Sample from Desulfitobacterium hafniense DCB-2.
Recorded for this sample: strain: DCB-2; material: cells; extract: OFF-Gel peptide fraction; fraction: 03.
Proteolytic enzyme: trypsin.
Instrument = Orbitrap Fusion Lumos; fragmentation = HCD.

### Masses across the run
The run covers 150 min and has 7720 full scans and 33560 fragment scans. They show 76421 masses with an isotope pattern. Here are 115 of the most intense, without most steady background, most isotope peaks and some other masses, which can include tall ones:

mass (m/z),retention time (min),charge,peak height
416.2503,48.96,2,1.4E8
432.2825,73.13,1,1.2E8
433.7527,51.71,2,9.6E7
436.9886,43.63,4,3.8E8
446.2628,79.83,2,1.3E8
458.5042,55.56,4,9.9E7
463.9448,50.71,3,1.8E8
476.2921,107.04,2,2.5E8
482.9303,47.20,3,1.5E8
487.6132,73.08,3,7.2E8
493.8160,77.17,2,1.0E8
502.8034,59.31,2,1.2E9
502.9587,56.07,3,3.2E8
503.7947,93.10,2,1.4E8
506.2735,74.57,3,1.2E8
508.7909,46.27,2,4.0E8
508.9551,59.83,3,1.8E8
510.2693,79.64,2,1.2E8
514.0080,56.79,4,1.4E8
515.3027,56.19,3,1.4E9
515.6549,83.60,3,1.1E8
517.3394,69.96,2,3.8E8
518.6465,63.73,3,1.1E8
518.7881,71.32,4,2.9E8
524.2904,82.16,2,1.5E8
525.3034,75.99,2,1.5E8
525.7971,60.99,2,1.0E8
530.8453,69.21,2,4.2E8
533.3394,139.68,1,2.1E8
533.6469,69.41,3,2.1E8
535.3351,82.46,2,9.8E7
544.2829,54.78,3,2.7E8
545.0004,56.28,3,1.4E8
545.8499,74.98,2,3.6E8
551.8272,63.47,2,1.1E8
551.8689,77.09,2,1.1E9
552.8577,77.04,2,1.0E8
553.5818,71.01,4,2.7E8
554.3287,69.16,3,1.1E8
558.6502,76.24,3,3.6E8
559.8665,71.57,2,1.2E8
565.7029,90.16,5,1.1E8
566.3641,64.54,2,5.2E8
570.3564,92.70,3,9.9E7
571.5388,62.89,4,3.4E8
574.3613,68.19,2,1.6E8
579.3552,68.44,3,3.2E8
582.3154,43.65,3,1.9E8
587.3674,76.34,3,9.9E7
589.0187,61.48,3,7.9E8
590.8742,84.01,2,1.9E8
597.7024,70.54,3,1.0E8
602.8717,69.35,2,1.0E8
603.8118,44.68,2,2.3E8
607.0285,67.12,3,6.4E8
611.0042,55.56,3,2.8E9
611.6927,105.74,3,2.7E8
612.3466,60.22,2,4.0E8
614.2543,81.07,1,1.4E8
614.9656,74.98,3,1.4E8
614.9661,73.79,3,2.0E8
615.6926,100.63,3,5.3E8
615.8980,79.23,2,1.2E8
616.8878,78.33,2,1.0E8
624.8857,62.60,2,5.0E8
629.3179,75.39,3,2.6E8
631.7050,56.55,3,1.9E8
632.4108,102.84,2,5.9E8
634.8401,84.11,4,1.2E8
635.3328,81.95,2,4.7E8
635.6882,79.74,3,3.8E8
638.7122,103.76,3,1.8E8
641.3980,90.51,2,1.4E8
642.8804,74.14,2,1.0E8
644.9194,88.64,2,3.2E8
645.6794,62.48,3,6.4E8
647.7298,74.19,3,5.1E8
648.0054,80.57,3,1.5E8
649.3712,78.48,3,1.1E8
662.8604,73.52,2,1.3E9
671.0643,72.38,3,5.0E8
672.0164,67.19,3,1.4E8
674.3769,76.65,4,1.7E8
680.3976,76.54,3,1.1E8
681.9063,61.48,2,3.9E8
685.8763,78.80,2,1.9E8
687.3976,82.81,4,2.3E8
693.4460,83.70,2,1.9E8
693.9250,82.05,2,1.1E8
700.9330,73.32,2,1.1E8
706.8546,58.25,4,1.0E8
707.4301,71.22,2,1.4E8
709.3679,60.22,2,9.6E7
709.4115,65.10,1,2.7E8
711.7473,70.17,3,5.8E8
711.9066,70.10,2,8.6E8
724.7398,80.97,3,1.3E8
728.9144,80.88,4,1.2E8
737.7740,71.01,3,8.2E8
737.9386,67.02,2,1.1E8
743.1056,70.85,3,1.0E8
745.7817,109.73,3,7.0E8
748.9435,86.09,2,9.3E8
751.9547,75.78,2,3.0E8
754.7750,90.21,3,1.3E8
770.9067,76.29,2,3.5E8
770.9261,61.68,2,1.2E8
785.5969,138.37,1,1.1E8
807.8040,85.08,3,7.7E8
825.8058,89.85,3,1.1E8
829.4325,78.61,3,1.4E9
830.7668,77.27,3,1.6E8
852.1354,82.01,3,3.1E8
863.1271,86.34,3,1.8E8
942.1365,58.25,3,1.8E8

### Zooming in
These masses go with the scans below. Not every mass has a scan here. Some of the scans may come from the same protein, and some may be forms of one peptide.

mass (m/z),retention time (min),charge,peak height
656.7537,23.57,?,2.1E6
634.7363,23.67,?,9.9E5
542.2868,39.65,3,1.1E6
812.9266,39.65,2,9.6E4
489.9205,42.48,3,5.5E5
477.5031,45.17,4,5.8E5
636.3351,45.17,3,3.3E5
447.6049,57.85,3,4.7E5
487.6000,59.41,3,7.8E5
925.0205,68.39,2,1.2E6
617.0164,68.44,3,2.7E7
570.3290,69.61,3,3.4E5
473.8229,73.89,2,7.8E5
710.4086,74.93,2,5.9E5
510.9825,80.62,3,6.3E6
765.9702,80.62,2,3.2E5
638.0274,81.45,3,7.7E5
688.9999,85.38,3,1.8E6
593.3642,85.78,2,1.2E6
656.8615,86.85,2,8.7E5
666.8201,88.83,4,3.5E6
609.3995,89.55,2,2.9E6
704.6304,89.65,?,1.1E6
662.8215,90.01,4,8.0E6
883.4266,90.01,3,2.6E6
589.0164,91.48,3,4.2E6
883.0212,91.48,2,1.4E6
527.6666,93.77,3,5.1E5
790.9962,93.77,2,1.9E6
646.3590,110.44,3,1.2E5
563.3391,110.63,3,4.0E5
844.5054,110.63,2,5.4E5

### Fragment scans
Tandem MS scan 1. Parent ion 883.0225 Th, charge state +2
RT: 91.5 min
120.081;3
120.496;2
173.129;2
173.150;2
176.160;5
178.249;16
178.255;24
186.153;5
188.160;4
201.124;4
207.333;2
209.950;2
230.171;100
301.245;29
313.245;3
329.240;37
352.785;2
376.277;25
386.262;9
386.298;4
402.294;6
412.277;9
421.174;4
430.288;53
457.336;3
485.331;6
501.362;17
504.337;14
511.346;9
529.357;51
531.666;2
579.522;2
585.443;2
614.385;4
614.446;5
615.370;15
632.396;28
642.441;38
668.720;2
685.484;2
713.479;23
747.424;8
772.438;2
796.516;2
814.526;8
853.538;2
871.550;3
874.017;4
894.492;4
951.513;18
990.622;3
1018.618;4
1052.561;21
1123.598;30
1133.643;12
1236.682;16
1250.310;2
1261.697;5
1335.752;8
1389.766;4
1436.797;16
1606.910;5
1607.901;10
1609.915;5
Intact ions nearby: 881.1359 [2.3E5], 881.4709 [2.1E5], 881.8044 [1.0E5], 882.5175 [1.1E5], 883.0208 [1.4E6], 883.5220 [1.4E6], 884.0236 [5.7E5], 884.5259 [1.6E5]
ID: [TMT6plex]-VTVIATGFDQQK[TMT6plex], probability 99%
Ions assigned: 376.277: y1; 504.337: y2; 632.396: y3; 747.424: y4; 894.492: y5; 951.513: y6; 1052.561: y7; 1123.598: y8; 1236.682: y9; 1335.752: y10; 1436.797: y11; 329.240: b1; 430.288: b2; 529.357: b3; 642.441: b4; 713.479: b5; 814.526: b6; 871.550: b7; 1018.618: b8; 1133.643: b9; 1261.697: b10; 1389.766: b11; 614.385: y3-H2O; 615.370: y3-NH3; 412.277: b2-H2O; 511.346: b3-H2O; 796.516: b6-H2O; 853.538: b7-H2O; 301.245: a1; 402.294: a2; 501.362: a3; 614.446: a4; 685.484: a5; 990.622: a8; 874.017: parent-H2O++; 173.129: int(TV-CO); 201.124: int(TV); 421.174: int(TGFD); 120.081: F immonium; 230.171: intact tag

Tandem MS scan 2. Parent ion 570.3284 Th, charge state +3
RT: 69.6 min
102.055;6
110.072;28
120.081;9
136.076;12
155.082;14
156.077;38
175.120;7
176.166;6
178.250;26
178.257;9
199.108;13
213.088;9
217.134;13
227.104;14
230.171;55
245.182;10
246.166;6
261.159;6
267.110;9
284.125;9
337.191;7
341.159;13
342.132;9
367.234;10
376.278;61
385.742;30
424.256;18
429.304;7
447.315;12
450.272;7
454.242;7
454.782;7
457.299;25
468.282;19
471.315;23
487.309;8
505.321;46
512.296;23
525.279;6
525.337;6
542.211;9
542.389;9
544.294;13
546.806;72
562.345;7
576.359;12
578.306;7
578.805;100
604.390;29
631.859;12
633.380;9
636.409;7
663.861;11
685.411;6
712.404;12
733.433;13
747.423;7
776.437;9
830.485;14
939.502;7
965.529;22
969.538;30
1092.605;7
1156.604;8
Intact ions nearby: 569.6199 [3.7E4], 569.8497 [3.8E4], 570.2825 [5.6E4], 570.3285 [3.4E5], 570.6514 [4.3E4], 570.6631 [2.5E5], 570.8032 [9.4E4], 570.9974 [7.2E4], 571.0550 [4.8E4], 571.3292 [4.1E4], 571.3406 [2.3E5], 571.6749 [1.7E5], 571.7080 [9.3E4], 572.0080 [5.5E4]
ID: [TMT6plex]-RVGIDYAEEAK[TMT6plex], probability 75%
Ions assigned: 376.278: y1; 447.315: y2; 576.359: y3; 776.437: y5; 939.502: y6; 385.742: b5++; 429.304: y2-H2O; 525.337: b3-NH3; 102.055: E immonium; 136.076: Y immonium; 230.171: intact tag

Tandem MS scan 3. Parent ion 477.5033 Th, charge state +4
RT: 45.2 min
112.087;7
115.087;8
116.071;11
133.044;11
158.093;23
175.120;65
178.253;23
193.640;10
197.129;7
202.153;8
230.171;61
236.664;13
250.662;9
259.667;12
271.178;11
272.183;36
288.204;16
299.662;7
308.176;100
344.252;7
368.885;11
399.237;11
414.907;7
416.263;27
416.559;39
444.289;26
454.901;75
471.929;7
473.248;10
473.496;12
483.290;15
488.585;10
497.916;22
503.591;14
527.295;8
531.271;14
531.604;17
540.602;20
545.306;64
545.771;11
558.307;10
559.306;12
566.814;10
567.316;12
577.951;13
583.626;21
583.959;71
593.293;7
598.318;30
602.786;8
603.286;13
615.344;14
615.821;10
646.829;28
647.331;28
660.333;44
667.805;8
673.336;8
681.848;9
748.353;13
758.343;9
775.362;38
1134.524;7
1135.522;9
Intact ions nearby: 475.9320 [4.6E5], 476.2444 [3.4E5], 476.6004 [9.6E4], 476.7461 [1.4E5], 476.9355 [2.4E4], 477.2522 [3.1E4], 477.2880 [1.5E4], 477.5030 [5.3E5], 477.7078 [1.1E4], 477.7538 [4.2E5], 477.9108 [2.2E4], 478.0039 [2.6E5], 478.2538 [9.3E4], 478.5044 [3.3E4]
ID: [TMT6plex]-RNDC[Carbamidomethyl]K[TMT6plex]DDEQLR, probability 99%
Ions assigned: 175.120: y1; 288.204: y2; 416.263: y3; 545.306: y4; 660.333: y5; 646.829: y8++; 193.640: b1++; 250.662: b2++; 615.344: b3; 308.176: b3++; 416.559: b6+++; 681.848: b7++; 454.901: b7+++; 497.916: b8+++; 540.602: b9+++; 158.093: y1-NH3; 271.178: y2-NH3; 399.237: y3-NH3; 527.295: y4-H2O; 483.290: b2-NH3; 598.318: b3-NH3; 299.662: b3-NH3++; 758.343: b4-NH3; 558.307: b5-NH3++; 615.821: b6-NH3++; 673.336: b7-NH3++; 473.248: parent-NH3++++; 748.353: int(DC[Carbamidomethyl]K[TMT6plex]D); 112.087: R-NH3 immonium; 133.044: C(cam) immonium; 230.171: intact tag; 473.496: parent-NH3++++ isotope; 647.331: y8++ isotope

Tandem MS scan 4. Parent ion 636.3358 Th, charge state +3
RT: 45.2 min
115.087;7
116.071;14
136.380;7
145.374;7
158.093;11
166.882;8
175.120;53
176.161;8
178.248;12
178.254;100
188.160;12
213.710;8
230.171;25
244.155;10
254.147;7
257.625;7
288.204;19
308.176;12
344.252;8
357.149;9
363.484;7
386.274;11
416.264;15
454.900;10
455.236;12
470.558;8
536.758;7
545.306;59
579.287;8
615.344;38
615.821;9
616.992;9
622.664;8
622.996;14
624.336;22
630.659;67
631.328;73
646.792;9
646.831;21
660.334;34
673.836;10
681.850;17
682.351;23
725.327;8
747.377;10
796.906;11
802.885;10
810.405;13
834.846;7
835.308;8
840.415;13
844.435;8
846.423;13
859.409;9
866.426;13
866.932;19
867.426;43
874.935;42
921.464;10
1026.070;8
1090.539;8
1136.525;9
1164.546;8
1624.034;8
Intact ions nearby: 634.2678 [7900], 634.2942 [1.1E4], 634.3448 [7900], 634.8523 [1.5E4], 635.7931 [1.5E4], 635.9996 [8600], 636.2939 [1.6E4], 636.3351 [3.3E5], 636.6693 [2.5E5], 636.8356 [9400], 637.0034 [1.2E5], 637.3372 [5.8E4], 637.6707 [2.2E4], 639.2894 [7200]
The same neutral mass as scan 3, in a different charge state and at about the same time. Recurring here: scan 3's b3++, b7++, y1, y2, y3, y4, y5 and y8++.
ID: [TMT6plex]-RNDC[Carbamidomethyl]K[TMT6plex]DDEQLR, probability 99%
Ions assigned: 175.120: y1; 288.204: y2; 416.264: y3; 545.306: y4; 660.334: y5; 646.831: y8++; 386.274: b1; 615.344: b3; 308.176: b3++; 624.336: b6++; 681.850: b7++; 810.405: b9++; 158.093: y1-NH3; 615.821: b6-NH3++; 630.659: parent-NH3+++; 230.171: intact tag; 682.351: b7++ isotope

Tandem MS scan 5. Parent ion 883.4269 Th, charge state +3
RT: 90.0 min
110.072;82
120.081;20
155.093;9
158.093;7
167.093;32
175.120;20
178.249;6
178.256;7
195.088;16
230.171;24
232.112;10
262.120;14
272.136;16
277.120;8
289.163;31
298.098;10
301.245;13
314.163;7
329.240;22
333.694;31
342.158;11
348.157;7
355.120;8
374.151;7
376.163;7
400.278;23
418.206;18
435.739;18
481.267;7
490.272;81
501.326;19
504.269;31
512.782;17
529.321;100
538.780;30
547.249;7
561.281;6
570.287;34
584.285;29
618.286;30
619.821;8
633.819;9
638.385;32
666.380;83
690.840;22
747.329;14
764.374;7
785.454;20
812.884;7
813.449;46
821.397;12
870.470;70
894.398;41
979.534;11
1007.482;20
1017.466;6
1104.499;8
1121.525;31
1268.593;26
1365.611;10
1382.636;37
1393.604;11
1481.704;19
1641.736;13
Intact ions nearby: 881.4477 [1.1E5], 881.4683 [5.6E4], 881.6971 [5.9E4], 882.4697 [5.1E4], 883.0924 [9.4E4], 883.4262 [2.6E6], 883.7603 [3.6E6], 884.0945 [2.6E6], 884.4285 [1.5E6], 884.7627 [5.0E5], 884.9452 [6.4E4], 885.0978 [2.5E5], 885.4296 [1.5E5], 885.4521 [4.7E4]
ID: [TMT6plex]-VAEHFGHC[Carbamidomethyl]VNFNIFEAEENR, probability 99%
Ions assigned: 175.120: y1; 289.163: y2; 418.206: y3; 547.249: y4; 618.286: y5; 747.329: y6; 894.398: y7; 1007.482: y8; 1121.525: y9; 1268.593: y10; 1382.636: y11; 1481.704: y12; 1641.736: y13; 329.240: b1; 400.278: b2; 529.321: b3; 666.380: b4; 333.694: b4++; 813.449: b5; 870.470: b6; 435.739: b6++; 504.269: b7++; 584.285: b8++; 633.819: b9++; 690.840: b10++; 764.374: b11++; 821.397: b12++; 158.093: y1-NH3; 272.136: y2-NH3; 1104.499: y9-NH3; 1365.611: y11-NH3; 812.884: b12-NH3++; 301.245: a1; 501.326: a3; 638.385: a4; 785.454: a5; 167.093: int(GH-CO); 195.088: int(GH); 262.120: int(NF); 277.120: int(FE); 298.098: int(HC[Carbamidomethyl]); 342.158: int(HFG); 348.157: int(FEA); 355.120: int(GHC[Carbamidomethyl]); 374.151: int(C[Carbamidomethyl]VN); 376.163: int(NFN); 110.072: H immonium; 120.081: F immonium; 230.171: intact tag

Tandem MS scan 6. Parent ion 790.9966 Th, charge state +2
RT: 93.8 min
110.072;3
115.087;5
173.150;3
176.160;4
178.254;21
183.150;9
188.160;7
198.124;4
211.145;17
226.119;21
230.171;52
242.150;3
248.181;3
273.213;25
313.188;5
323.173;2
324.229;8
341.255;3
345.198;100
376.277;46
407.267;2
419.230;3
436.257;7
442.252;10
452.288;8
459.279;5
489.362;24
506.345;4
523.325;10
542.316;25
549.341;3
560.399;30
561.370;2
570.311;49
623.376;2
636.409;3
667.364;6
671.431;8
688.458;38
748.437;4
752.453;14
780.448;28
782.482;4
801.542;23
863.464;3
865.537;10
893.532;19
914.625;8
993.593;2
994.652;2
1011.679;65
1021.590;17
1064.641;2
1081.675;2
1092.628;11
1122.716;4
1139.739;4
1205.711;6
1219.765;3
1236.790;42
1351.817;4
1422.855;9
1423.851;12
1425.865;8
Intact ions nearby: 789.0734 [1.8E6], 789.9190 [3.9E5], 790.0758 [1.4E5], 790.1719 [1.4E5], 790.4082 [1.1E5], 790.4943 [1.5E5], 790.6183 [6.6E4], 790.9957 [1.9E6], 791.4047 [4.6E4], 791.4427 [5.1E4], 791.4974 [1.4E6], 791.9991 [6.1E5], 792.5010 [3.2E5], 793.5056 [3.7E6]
ID: [TMT6plex]-DPQPLIQAIK[TMT6plex], probability 99%
Ions assigned: 376.277: y1; 489.362: y2; 560.399: y3; 688.458: y4; 801.542: y5; 914.625: y6; 1011.679: y7; 506.345: y7++; 1139.739: y8; 1236.790: y9; 345.198: b1; 442.252: b2; 570.311: b3; 667.364: b4; 780.448: b5; 893.532: b6; 1021.590: b7; 1092.628: b8; 1205.711: b9; 671.431: y4-NH3; 994.652: y7-NH3; 1122.716: y8-NH3; 1219.765: y9-NH3; 542.316: a3; 752.453: a5; 865.537: a6; 993.593: a7; 1064.641: a8; 782.482: parent-NH3++; 183.150: int(PL-CO); 198.124: int(PQ-CO); 211.145: int(PL); 226.119: int(PQ); 242.150: int(IQ); 313.188: int(IQA); 323.173: int(PQP); 324.229: int(PLI); 436.257: int(PQPL); 452.288: int(QPLI); 523.325: int(PLIQA); 549.341: int(PQPLI); 636.409: int(PLIQAI); 230.171: intact tag

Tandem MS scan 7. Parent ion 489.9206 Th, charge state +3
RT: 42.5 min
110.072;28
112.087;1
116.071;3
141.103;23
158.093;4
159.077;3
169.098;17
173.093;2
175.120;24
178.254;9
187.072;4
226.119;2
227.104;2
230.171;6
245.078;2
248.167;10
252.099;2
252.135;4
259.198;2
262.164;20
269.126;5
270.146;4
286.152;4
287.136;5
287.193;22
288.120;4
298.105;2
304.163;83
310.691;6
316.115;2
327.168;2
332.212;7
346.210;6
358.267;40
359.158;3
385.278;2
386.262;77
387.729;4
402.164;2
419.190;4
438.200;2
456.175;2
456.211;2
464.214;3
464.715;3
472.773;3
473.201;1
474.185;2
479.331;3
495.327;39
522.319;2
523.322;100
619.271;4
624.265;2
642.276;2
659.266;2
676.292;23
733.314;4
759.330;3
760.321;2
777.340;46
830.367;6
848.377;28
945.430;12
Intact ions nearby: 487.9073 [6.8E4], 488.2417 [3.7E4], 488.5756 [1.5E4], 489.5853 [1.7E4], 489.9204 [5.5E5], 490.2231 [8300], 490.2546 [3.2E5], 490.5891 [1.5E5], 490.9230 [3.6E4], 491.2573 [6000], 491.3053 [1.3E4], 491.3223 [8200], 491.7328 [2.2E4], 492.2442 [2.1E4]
ID: [TMT6plex]-GVHPATGEADER, probability 75%
Ions assigned: 175.120: y1; 304.163: y2; 419.190: y3; 619.271: y5; 676.292: y6; 777.340: y7; 848.377: y8; 945.430: y9; 287.193: b1; 386.262: b2; 523.322: b3; 262.164: b3++; 310.691: b4++; 346.210: b5++; 158.093: y1-NH3; 286.152: y2-H2O; 287.136: y2-NH3; 402.164: y3-NH3; 473.201: y4-NH3; 659.266: y6-NH3; 759.330: y7-H2O; 760.321: y7-NH3; 830.367: y8-H2O; 464.214: y9-H2O++; 387.729: b6-H2O++; 259.198: a1; 358.267: a2; 495.327: a3; 141.103: int(PA-CO); 159.077: int(TG); 169.098: int(PA); 173.093: int(AT); 187.072: int(GE); 245.078: int(DE); 252.135: int(PAT-H2O); 270.146: int(PAT); 288.120: int(TGE); 298.105: int(EAD-H2O); 316.115: int(EAD); 327.168: int(PATG); 359.158: int(ATGE); 456.211: int(PATGE); 110.072: H immonium; 112.087: R-NH3 immonium; 230.171: intact tag; 464.715: y9-H2O++ isotope

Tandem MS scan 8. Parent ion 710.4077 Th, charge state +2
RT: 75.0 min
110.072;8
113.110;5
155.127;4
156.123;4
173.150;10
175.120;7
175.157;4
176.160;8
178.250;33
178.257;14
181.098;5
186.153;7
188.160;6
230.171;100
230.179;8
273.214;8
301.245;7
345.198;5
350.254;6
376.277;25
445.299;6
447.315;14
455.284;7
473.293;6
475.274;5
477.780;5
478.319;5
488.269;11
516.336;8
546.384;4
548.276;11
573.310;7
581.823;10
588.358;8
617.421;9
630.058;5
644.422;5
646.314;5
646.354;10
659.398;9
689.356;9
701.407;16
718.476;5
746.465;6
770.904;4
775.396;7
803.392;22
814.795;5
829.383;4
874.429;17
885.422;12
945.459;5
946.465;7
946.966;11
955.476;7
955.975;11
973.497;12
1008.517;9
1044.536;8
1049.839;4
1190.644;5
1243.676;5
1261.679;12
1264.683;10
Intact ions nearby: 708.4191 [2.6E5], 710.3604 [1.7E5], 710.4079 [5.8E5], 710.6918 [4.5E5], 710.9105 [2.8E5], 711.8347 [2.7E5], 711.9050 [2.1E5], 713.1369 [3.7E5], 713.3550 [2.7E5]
ID: [TMT6plex]-SGNWEAVAK[TMT6plex], probability 99%
Ions assigned: 376.277: y1; 447.315: y2; 546.384: y3; 617.421: y4; 746.465: y5; 488.269: b3; 803.392: b5; 874.429: b6; 973.497: b7; 1044.536: b8; 775.396: a5; 701.407: parent-H2O++; 230.171: intact tag

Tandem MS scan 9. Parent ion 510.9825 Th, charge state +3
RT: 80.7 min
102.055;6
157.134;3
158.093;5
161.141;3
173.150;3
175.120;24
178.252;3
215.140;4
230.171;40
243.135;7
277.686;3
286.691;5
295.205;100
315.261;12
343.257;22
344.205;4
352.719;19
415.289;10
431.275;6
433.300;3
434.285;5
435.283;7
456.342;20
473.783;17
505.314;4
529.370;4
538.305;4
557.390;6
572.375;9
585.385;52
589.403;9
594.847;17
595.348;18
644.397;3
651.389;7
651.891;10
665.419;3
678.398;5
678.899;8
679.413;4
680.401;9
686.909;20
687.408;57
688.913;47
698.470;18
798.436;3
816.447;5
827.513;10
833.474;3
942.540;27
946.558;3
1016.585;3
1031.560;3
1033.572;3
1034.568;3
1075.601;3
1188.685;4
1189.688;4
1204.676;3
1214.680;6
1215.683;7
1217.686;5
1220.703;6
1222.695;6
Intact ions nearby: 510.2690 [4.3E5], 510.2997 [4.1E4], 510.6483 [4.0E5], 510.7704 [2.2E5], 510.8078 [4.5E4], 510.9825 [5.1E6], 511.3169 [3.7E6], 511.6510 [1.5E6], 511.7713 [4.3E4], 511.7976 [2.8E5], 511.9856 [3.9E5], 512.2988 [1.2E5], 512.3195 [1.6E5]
ID: [TMT6plex]-ILELEDGK[TMT6plex]R, probability 99%
Ions assigned: 175.120: y1; 589.403: y3; 295.205: y3++; 352.719: y4++; 833.474: y5; 946.558: y6; 473.783: y6++; 1075.601: y7; 538.305: y7++; 1188.685: y8; 594.847: y8++; 343.257: b1; 456.342: b2; 585.385: b3; 698.470: b4; 827.513: b5; 942.540: b6; 158.093: y1-NH3; 572.375: y3-NH3; 286.691: y3-NH3++; 687.408: y4-NH3; 344.205: y4-NH3++; 816.447: y5-NH3; 315.261: a1; 557.390: a3; 215.140: int(LE-CO); 243.135: int(LE); 415.289: int(GK[TMT6plex]); 102.055: E immonium; 230.171: intact tag; 595.348: y8++ isotope; 1189.688: y8 isotope

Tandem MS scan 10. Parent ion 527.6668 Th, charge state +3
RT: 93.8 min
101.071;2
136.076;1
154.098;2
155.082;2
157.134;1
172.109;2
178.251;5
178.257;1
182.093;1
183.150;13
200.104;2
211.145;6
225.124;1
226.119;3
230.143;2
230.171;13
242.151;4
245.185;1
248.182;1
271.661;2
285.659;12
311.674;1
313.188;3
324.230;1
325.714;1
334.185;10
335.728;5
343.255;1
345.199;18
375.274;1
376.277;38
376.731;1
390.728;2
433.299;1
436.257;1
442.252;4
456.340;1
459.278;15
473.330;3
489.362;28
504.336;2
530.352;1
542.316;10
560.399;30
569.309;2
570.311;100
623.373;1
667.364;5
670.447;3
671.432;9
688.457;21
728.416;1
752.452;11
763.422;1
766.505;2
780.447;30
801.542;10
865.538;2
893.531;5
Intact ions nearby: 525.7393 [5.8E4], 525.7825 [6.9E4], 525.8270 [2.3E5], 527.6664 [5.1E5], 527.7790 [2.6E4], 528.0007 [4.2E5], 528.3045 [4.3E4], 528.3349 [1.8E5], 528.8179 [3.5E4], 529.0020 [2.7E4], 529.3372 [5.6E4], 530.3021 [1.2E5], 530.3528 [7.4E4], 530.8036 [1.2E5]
Same neutral mass as scan 6, at another charge and at about the same time. Shared peaks include that scan's b4, b5, b6, y1, y2, y3, y4 and y5.
ID: [TMT6plex]-DPQPLIQAIK[TMT6plex], probability 99%
Ions assigned: 376.277: y1; 489.362: y2; 245.185: y2++; 560.399: y3; 688.457: y4; 801.542: y5; 345.199: b1; 442.252: b2; 570.311: b3; 667.364: b4; 780.447: b5; 893.531: b6; 670.447: y4-H2O; 671.432: y4-NH3; 763.422: b5-NH3; 542.316: a3; 752.452: a5; 865.538: a6; 172.109: int(QA-CO); 183.150: int(PL-CO); 200.104: int(QA); 211.145: int(PL); 226.119: int(PQ); 242.151: int(IQ); 313.188: int(IQA); 324.230: int(PLI); 436.257: int(PQPL); 101.071: Q immonium; 230.171: intact tag

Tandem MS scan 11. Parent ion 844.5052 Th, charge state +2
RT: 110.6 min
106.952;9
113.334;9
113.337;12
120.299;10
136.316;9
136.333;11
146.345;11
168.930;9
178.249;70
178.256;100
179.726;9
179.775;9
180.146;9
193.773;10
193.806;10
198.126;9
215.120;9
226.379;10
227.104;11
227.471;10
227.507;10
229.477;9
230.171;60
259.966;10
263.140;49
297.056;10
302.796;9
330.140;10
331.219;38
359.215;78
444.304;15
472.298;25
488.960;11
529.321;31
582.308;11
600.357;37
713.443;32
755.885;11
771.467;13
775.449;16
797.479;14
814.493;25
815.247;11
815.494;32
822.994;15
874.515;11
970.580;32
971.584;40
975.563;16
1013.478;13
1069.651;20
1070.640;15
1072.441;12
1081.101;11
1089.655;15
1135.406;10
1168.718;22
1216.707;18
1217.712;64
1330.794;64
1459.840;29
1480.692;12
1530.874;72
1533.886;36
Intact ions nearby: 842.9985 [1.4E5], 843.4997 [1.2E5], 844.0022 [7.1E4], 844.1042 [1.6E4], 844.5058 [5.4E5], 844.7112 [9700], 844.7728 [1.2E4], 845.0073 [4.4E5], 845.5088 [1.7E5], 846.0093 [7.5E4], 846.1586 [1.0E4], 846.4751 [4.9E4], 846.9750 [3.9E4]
ID: [TMT6plex]-ELGALTVGVVTRPF, probability 99%
Ions assigned: 263.140: y2; 775.449: y7; 874.515: y8; 975.563: y9; 1216.707: y12; 359.215: b1; 472.298: b2; 529.321: b3; 600.357: b4; 713.443: b5; 814.493: b6; 970.580: b8; 1069.651: b9; 1168.718: b10; 1070.640: y10-H2O; 331.219: a1; 444.304: a2; 230.171: intact tag; 971.584: b8 isotope

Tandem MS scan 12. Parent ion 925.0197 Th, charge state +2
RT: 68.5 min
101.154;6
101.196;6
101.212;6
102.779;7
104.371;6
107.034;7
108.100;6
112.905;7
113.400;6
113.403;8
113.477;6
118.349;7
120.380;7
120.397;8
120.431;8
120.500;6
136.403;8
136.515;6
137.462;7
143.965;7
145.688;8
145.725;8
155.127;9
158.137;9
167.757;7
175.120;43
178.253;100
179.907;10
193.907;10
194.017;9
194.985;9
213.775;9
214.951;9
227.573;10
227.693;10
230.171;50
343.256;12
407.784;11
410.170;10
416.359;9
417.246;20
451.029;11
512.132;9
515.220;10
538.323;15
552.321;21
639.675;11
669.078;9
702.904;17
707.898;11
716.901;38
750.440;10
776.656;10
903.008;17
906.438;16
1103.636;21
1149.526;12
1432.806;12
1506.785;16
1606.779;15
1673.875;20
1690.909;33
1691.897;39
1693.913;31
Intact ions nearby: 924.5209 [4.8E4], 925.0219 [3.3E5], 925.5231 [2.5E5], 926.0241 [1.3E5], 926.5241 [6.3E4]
ID: [TMT6plex]-IK[TMT6plex]NEC[Carbamidomethyl]VTEIER, probability 98%
Ions assigned: 175.120: y1; 417.246: y3; 906.438: y7; 1149.526: y9; 1506.785: y10; 343.256: b1; 1103.636: b5; 552.321: b5++; 1432.806: b8; 716.901: b8++; 707.898: b8-H2O++; 230.171: intact tag

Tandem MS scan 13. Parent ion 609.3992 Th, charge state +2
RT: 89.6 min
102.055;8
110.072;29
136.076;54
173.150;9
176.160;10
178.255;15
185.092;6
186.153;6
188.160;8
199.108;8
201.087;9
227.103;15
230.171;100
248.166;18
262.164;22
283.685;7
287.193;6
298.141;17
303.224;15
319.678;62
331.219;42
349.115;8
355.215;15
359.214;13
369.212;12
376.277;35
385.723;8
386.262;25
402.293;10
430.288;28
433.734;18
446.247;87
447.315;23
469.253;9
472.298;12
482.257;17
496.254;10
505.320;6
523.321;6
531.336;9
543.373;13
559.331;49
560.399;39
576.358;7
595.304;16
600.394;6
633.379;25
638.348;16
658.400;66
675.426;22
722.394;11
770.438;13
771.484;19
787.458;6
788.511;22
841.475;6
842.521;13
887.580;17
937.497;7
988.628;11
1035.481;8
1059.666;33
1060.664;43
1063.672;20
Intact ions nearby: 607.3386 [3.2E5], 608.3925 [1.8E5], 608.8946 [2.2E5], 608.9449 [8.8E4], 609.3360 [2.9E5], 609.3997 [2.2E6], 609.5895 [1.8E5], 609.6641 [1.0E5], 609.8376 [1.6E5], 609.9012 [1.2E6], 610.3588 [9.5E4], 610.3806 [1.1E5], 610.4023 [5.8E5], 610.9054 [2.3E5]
ID: [TMT6plex]-TVLDLAK[TMT6plex], probability 99%
Ions assigned: 376.277: y1; 447.315: y2; 560.399: y3; 675.426: y4; 788.511: y5; 887.580: y6; 331.219: b1; 430.288: b2; 543.373: b3; 658.400: b4; 771.484: b5; 842.521: b6; 303.224: a1; 402.293: a2; 600.394: parent-H2O++; 230.171: intact tag

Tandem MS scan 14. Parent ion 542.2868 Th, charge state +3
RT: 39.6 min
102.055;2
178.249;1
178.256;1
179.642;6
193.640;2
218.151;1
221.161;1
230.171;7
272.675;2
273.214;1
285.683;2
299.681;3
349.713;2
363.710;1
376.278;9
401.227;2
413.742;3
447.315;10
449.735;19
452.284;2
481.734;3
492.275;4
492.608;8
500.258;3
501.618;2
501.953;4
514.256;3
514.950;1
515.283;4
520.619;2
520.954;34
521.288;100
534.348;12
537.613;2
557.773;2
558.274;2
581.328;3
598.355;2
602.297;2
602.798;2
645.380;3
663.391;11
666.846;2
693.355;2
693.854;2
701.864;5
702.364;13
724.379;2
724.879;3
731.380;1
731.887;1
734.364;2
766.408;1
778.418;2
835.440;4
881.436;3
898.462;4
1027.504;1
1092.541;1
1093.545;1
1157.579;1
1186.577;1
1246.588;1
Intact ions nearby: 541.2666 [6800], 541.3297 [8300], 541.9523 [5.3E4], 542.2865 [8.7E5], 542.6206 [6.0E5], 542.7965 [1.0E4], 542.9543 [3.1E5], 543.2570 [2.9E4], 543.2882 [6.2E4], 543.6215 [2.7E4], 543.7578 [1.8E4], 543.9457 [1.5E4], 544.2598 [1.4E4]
ID: [TMT6plex]-RM[Oxidation]EQGDESAK[TMT6plex], probability 99%
Ions assigned: 376.278: y1; 447.315: y2; 534.348: y3; 663.391: y4; 778.418: y5; 835.440: y6; 1092.541: y8; 193.640: b1++; 481.734: b6++; 645.380: y4-H2O; 598.355: b3-CH4SO; 898.462: b6-CH4SO; 1027.504: b7-CH4SO; 520.954: parent-CH4SO+++; 102.055: E immonium; 230.171: intact tag; 1093.545: y8 isotope

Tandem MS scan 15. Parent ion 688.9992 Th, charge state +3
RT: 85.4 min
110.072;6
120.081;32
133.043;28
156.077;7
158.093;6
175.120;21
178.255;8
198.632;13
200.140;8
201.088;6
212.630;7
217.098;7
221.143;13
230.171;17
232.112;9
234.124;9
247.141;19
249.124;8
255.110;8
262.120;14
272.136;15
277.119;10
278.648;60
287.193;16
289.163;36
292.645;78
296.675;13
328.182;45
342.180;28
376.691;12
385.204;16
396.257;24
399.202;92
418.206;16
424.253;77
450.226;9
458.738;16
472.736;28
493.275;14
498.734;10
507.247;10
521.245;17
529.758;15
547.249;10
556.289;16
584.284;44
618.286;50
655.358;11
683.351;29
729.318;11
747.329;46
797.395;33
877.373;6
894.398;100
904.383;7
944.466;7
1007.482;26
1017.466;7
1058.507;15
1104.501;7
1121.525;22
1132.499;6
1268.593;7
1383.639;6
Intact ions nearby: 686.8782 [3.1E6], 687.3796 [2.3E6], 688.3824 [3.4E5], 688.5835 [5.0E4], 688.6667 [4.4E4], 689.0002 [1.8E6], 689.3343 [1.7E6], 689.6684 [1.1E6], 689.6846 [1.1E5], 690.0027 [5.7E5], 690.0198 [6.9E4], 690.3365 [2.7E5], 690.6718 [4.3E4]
Compared with scan 5, the neutral mass is about 583.28 Da lighter. Recurring here: scan 5's y3, y4, y5, y6, y7, y8, y9 and y10. Moved by the same mass, divided by the ion's charge: scan 5's b6 to 287.193 (b1 here), b7++ to 212.630 (b2++ here), b8++ to 292.645 (b3++ here), b9++ to 342.180 (b4++ here), b10++ to 399.202 (b5++ here).
ID: [TMT6plex]-GHC[Carbamidomethyl]VNFNIFEAEENR, probability 99%
Ions assigned: 175.120: y1; 289.163: y2; 418.206: y3; 547.249: y4; 618.286: y5; 747.329: y6; 894.398: y7; 1007.482: y8; 1121.525: y9; 1268.593: y10; 287.193: b1; 424.253: b2; 212.630: b2++; 584.284: b3; 292.645: b3++; 683.351: b4; 342.180: b4++; 797.395: b5; 399.202: b5++; 944.466: b6; 472.736: b6++; 1058.507: b7; 529.758: b7++; 158.093: y1-NH3; 272.136: y2-NH3; 729.318: y6-H2O; 877.373: y7-NH3; 1104.501: y9-NH3; 521.245: b7-NH3++; 396.257: a2; 556.289: a3; 655.358: a4; 201.088: int(EA); 234.124: int(NF-CO); 249.124: int(FE-CO); 262.120: int(NF); 277.119: int(FE); 110.072: H immonium; 120.081: F immonium; 133.043: C(cam) immonium; 230.171: intact tag

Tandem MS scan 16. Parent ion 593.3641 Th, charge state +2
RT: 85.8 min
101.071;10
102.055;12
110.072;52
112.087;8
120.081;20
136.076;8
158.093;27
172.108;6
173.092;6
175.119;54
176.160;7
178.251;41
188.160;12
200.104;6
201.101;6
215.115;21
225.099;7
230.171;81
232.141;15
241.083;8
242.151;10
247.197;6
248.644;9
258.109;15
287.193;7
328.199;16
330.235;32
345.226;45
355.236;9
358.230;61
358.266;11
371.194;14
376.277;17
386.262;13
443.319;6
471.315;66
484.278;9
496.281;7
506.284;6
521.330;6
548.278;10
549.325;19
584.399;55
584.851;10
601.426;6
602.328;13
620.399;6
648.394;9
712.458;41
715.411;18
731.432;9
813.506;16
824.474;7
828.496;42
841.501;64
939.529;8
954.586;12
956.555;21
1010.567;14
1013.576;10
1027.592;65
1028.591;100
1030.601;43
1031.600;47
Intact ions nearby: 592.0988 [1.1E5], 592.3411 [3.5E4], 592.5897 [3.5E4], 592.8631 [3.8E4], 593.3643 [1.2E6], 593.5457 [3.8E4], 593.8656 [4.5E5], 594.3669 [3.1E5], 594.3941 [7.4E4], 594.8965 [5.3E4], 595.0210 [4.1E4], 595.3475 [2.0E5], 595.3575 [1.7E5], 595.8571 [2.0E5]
ID: [TMT6plex]-QLLQELGR, probability 99%
Ions assigned: 175.119: y1; 232.141: y2; 345.226: y3; 602.328: y5; 715.411: y6; 828.496: y7; 358.230: b1; 471.315: b2; 584.399: b3; 712.458: b4; 841.501: b5; 954.586: b6; 158.093: y1-NH3; 215.115: y2-NH3; 328.199: y3-NH3; 824.474: b5-NH3; 330.235: a1; 443.319: a2; 813.506: a5; 584.851: parent-NH3++; 242.151: int(LQ); 258.109: int(QE); 355.236: int(LLQ); 371.194: int(LQE); 484.278: int(LLQE); 101.071: Q immonium; 102.055: E immonium; 112.087: R-NH3 immonium; 230.171: intact tag

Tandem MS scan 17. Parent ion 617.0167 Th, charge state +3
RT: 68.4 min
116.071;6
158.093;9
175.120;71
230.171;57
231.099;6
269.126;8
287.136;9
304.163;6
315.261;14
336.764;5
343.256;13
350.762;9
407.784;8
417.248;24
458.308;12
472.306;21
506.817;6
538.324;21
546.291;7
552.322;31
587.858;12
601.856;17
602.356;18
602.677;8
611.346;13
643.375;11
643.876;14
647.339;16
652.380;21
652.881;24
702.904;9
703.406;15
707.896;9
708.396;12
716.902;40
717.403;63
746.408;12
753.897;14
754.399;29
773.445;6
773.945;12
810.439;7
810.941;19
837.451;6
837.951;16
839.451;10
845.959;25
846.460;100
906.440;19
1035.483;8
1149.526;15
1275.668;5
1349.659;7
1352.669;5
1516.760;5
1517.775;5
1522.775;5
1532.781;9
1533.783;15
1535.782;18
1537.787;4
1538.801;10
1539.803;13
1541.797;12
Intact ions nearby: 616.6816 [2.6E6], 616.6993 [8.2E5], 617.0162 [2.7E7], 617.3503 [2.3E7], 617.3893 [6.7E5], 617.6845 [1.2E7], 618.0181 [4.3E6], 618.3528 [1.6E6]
Same neutral mass as scan 12, at another charge and at about the same time. Recurring here: that scan's b1, b5++, b8++, y1, y3, y7 and y9.
ID: [TMT6plex]-IK[TMT6plex]NEC[Carbamidomethyl]VTEIER, probability 99%
Ions assigned: 175.120: y1; 304.163: y2; 417.248: y3; 546.291: y4; 647.339: y5; 746.408: y6; 906.440: y7; 1035.483: y8; 1149.526: y9; 753.897: y10++; 343.256: b1; 350.762: b2++; 407.784: b3++; 472.306: b4++; 552.322: b5++; 601.856: b6++; 652.380: b7++; 716.902: b8++; 773.445: b9++; 158.093: y1-NH3; 287.136: y2-NH3; 643.375: b7-H2O++; 707.896: b8-H2O++; 315.261: a1; 611.346: parent-NH3+++; 231.099: int(TE); 230.171: intact tag; 602.356: b6++ isotope; 643.876: b7-H2O++ isotope; 652.881: b7++ isotope; 708.396: b8-H2O++ isotope; 717.403: b8++ isotope

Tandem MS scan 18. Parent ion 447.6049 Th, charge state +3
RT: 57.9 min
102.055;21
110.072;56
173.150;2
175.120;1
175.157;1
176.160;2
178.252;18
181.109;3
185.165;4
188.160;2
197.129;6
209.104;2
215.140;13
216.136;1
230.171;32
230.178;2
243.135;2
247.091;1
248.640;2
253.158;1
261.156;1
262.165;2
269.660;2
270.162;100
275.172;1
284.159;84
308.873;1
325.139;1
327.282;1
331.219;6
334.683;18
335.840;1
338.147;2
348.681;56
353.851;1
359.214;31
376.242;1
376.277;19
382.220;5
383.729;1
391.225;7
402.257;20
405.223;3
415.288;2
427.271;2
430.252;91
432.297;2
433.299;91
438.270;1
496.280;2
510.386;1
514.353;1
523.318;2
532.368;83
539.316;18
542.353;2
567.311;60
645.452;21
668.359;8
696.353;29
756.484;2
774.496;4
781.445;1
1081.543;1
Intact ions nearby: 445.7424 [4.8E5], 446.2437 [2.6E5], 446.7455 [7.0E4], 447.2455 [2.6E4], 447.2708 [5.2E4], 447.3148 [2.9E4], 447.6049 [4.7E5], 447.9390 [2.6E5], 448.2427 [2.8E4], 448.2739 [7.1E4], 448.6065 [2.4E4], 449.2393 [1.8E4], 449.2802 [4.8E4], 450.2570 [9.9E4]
ID: [TMT6plex]-EAHEIVGK[TMT6plex], probability 99%
Ions assigned: 376.277: y1; 433.299: y2; 532.368: y3; 645.452: y4; 774.496: y5; 359.214: b1; 430.252: b2; 567.311: b3; 284.159: b3++; 696.353: b4; 348.681: b4++; 405.223: b5++; 415.288: y2-H2O; 514.353: y3-H2O; 756.484: y5-H2O; 331.219: a1; 402.257: a2; 539.316: a3; 668.359: a4; 181.109: int(AH-CO); 209.104: int(AH); 215.140: int(EI-CO); 243.135: int(EI); 338.147: int(AHE); 102.055: E immonium; 110.072: H immonium; 230.171: intact tag

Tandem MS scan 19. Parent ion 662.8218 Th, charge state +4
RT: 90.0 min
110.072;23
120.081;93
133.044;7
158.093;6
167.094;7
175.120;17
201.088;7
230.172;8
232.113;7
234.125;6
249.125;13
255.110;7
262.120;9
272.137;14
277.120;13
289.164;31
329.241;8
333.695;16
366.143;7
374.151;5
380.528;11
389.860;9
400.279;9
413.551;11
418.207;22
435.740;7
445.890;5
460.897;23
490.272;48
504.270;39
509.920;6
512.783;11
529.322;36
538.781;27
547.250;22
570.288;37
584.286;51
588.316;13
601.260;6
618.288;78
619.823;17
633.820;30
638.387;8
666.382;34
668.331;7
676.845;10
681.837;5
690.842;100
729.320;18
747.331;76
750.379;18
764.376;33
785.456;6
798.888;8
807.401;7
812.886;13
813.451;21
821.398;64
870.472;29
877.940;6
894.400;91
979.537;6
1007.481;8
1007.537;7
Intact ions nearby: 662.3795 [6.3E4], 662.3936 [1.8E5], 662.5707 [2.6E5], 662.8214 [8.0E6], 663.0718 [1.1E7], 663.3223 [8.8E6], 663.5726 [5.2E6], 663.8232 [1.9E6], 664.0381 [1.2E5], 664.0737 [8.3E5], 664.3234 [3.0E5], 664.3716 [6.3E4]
Same neutral mass as scan 5, in a different charge state and at about the same time. Recurring here: scan 5's y1, y2, y3, y4, y5, y6, y7 and y8.
ID: [TMT6plex]-VAEHFGHC[Carbamidomethyl]VNFNIFEAEENR, probability 99%
Ions assigned: 175.120: y1; 289.164: y2; 418.207: y3; 547.250: y4; 618.288: y5; 747.331: y6; 894.400: y7; 1007.481: y8; 329.241: b1; 400.279: b2; 529.322: b3; 666.382: b4; 333.695: b4++; 813.451: b5; 870.472: b6; 435.740: b6++; 1007.537: b7; 504.270: b7++; 584.286: b8++; 389.860: b8+++; 633.820: b9++; 690.842: b10++; 460.897: b10+++; 764.376: b11++; 509.920: b11+++; 821.398: b12++; 877.940: b13++; 158.093: y1-NH3; 272.137: y2-NH3; 601.260: y5-NH3; 729.320: y6-H2O; 681.837: b10-H2O++; 812.886: b12-NH3++; 638.387: a4; 785.456: a5; 979.537: a7; 201.088: int(AE); 234.125: int(NF-CO); 249.125: int(FE-CO); 262.120: int(NF); 277.120: int(FE); 374.151: int(C[Carbamidomethyl]VN); 110.072: H immonium; 120.081: F immonium; 133.044: C(cam) immonium; 230.172: intact tag

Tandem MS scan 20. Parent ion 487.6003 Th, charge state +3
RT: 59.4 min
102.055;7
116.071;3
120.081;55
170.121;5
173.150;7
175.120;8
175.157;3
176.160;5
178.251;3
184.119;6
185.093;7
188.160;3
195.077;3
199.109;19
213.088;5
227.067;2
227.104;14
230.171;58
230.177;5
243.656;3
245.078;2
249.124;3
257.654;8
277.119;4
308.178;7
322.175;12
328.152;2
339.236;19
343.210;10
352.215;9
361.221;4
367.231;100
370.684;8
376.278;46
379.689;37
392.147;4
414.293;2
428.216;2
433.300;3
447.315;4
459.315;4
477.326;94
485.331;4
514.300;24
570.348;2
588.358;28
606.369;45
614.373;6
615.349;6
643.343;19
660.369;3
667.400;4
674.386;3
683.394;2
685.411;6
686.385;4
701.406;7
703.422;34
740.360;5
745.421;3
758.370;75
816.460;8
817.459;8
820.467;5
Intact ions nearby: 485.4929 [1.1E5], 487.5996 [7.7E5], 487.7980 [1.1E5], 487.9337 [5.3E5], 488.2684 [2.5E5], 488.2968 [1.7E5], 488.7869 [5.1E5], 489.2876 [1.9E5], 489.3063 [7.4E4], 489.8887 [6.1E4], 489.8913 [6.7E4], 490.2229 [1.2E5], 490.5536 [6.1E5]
ID: [TMT6plex]-HFEDPETK[TMT6plex], probability 99%
Ions assigned: 376.278: y1; 477.326: y2; 606.369: y3; 703.422: y4; 352.215: y4++; 367.231: b1; 184.119: b1++; 514.300: b2; 257.654: b2++; 643.343: b3; 322.175: b3++; 758.370: b4; 379.689: b4++; 428.216: b5++; 459.315: y2-H2O; 588.358: y3-H2O; 685.411: y4-H2O; 343.210: y4-H2O++; 740.360: b4-H2O; 370.684: b4-H2O++; 339.236: a1; 615.349: a3; 185.093: int(DP-CO); 199.109: int(PE-CO); 213.088: int(DP); 227.067: int(ED-H2O); 227.104: int(PE); 245.078: int(ED); 249.124: int(FE-CO); 277.119: int(FE); 328.152: int(PET); 392.147: int(FED); 102.055: E immonium; 120.081: F immonium; 230.171: intact tag

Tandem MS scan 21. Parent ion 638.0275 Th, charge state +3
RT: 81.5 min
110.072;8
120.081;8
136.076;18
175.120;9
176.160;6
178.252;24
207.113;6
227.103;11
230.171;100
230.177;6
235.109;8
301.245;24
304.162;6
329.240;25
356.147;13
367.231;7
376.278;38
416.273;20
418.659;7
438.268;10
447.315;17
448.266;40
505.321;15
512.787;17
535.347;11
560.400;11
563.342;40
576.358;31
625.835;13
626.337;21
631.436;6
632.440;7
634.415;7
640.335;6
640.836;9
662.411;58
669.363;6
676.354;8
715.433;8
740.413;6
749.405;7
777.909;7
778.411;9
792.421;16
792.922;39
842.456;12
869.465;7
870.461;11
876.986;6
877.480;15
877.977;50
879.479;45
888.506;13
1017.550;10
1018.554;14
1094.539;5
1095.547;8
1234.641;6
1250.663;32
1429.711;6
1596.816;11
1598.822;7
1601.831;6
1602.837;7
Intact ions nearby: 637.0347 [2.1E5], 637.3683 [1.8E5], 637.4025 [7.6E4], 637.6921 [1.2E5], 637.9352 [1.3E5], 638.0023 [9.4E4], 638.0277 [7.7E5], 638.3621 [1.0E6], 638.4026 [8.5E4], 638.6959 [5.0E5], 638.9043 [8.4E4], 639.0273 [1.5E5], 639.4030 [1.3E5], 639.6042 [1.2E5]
ID: [TMT6plex]-VSFVPEEYRAEK[TMT6plex], probability 99%
Ions assigned: 376.278: y1; 505.321: y2; 576.358: y3; 448.266: y5++; 512.787: y6++; 1250.663: y8; 625.835: y8++; 792.421: y11++; 329.240: b1; 416.273: b2; 563.342: b3; 662.411: b4; 888.506: b6; 1017.550: b7; 715.433: y4-NH3; 301.245: a1; 535.347: a3; 634.415: a4; 207.113: int(SF-CO); 227.103: int(PE); 235.109: int(SF); 356.147: int(PEE); 120.081: F immonium; 136.076: Y immonium; 230.171: intact tag

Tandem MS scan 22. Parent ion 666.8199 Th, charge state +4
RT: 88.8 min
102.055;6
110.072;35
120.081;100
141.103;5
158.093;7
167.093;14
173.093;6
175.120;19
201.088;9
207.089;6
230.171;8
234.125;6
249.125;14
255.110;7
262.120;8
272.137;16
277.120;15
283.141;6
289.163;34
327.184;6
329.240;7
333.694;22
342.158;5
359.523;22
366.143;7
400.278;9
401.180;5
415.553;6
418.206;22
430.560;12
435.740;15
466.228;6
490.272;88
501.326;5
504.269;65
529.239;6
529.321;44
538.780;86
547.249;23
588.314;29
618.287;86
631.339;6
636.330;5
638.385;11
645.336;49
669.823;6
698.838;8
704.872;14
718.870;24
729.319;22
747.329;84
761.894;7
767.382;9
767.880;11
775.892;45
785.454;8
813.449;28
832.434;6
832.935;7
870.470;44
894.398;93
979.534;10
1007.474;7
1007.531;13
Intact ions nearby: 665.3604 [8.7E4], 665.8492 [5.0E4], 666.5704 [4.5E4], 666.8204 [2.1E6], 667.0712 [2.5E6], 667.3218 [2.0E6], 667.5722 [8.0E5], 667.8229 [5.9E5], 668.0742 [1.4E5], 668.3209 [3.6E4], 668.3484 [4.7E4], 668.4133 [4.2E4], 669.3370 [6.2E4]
ID: no reliable match

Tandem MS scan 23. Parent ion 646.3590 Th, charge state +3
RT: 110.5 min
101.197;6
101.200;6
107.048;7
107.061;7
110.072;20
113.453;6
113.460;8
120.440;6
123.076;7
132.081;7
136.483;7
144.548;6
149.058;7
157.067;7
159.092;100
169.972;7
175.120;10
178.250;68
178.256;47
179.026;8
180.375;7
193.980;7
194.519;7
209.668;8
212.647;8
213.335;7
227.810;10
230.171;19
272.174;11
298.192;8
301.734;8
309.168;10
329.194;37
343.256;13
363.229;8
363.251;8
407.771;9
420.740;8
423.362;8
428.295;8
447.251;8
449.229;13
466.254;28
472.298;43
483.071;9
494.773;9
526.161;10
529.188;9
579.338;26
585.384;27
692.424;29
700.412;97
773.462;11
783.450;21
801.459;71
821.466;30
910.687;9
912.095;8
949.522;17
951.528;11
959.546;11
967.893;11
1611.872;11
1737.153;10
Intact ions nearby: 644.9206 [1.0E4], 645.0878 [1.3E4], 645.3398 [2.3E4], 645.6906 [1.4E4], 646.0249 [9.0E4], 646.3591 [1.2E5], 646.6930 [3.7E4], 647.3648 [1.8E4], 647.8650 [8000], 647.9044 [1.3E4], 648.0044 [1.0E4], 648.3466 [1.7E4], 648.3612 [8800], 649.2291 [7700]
ID: [TMT6plex]-LEIDTWQELLHGPR picked at isotope +1, probability 99%
Ions assigned: 175.120: y1; 272.174: y2; 329.194: y3; 466.254: y4; 579.338: y5; 692.424: y6; 821.466: y7; 949.522: y8; 343.256: b1; 472.298: b2; 585.384: b3; 700.412: b4; 801.459: b5; 449.229: y4-NH3; 783.450: b5-H2O; 773.462: a5; 110.072: H immonium; 159.092: W immonium; 230.171: intact tag

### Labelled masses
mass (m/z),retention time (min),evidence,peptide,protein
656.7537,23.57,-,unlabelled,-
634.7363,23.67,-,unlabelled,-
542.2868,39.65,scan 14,[TMT6plex]-RM[Oxidation]EQGDESAK[TMT6plex],sigA
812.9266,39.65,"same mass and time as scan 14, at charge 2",[TMT6plex]-RM[Oxidation]EQGDESAK[TMT6plex],sigA
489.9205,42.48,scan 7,[TMT6plex]-GVHPATGEADER (uncertain),-
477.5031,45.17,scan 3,[TMT6plex]-RNDC[Carbamidomethyl]K[TMT6plex]DDEQLR,Phosphatidylglycerol lysyltransferase C-terminal domain-containing protein (B8FTH7)
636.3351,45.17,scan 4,[TMT6plex]-RNDC[Carbamidomethyl]K[TMT6plex]DDEQLR,Phosphatidylglycerol lysyltransferase C-terminal domain-containing protein (B8FTH7)
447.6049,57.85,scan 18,[TMT6plex]-EAHEIVGK[TMT6plex],argH
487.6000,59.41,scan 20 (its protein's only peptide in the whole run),[TMT6plex]-HFEDPETK[TMT6plex],Transposase IS116/IS110/IS902 family protein (B8FRH0) (rests on one peptide)
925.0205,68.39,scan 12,[TMT6plex]-IK[TMT6plex]NEC[Carbamidomethyl]VTEIER,"Molybdopterin converting factor, subunit 2 (B8FYF7)"
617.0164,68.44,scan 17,[TMT6plex]-IK[TMT6plex]NEC[Carbamidomethyl]VTEIER,"Molybdopterin converting factor, subunit 2 (B8FYF7)"
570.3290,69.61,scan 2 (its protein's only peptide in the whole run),[TMT6plex]-RVGIDYAEEAK[TMT6plex] (uncertain),"DSY3705, if the peptide is right (rests on one peptide)"
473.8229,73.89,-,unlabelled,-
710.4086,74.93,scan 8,[TMT6plex]-SGNWEAVAK[TMT6plex],deoC
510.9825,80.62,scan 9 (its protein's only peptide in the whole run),[TMT6plex]-ILELEDGK[TMT6plex]R,fabZ (rests on one peptide)
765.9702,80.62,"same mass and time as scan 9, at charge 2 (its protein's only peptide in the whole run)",[TMT6plex]-ILELEDGK[TMT6plex]R,fabZ (rests on one peptide)
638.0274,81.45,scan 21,[TMT6plex]-VSFVPEEYRAEK[TMT6plex],uroporphyrinogen-III C-methyltransferase (B8G2M1)
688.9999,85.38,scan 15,[TMT6plex]-GHC[Carbamidomethyl]VNFNIFEAEENR,Dinitrogenase iron-molybdenum cofactor biosynthesis protein (B8FRB1)
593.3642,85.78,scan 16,[TMT6plex]-QLLQELGR,sigA
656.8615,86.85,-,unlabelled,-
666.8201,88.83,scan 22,unlabelled,-
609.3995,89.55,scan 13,[TMT6plex]-TVLDLAK[TMT6plex],argH
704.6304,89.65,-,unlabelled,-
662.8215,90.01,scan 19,[TMT6plex]-VAEHFGHC[Carbamidomethyl]VNFNIFEAEENR,Dinitrogenase iron-molybdenum cofactor biosynthesis protein (B8FRB1)
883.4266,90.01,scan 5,[TMT6plex]-VAEHFGHC[Carbamidomethyl]VNFNIFEAEENR,Dinitrogenase iron-molybdenum cofactor biosynthesis protein (B8FRB1)
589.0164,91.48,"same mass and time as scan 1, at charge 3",[TMT6plex]-VTVIATGFDQQK[TMT6plex],ftsZ
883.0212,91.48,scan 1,[TMT6plex]-VTVIATGFDQQK[TMT6plex],ftsZ
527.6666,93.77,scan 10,[TMT6plex]-DPQPLIQAIK[TMT6plex],uroporphyrinogen-III C-methyltransferase (B8G2M1)
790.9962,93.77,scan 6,[TMT6plex]-DPQPLIQAIK[TMT6plex],uroporphyrinogen-III C-methyltransferase (B8G2M1)
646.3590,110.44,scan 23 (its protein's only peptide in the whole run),[TMT6plex]-LEIDTWQELLHGPR picked at isotope +1,Molybdopterin oxidoreductase (B8FWS6) (rests on one peptide)
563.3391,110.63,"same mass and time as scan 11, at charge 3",[TMT6plex]-ELGALTVGVVTRPF,ftsZ
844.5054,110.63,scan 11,[TMT6plex]-ELGALTVGVVTRPF,ftsZ

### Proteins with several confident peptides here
- Scans 1 and 11: 2 peptides of Cell division protein FtsZ (ftsZ, B8FT51). These scans cover residues 123-136 and 308-319 of its 353 residues.
- Scans 5, 15 and 19: 2 peptides of Dinitrogenase iron-molybdenum cofactor biosynthesis protein (Dhaf_1986, B8FRB1). These scans cover residues 13-32 of its 119 residues.
- Scans 6, 10 and 21: 2 peptides of uroporphyrinogen-III C-methyltransferase (Dhaf_3353, B8G2M1). These scans cover residues 293-302 and 358-369 of its 504 residues.
- Scans 13 and 18: 2 peptides of Argininosuccinate lyase (argH, B8FWX3). These scans cover residues 137-143 and 382-389 of its 461 residues.
- Scans 14 and 16: 2 peptides of RNA polymerase sigma factor SigA (sigA, B8FTY1). These scans cover residues 127-136 and 229-236 of its 372 residues.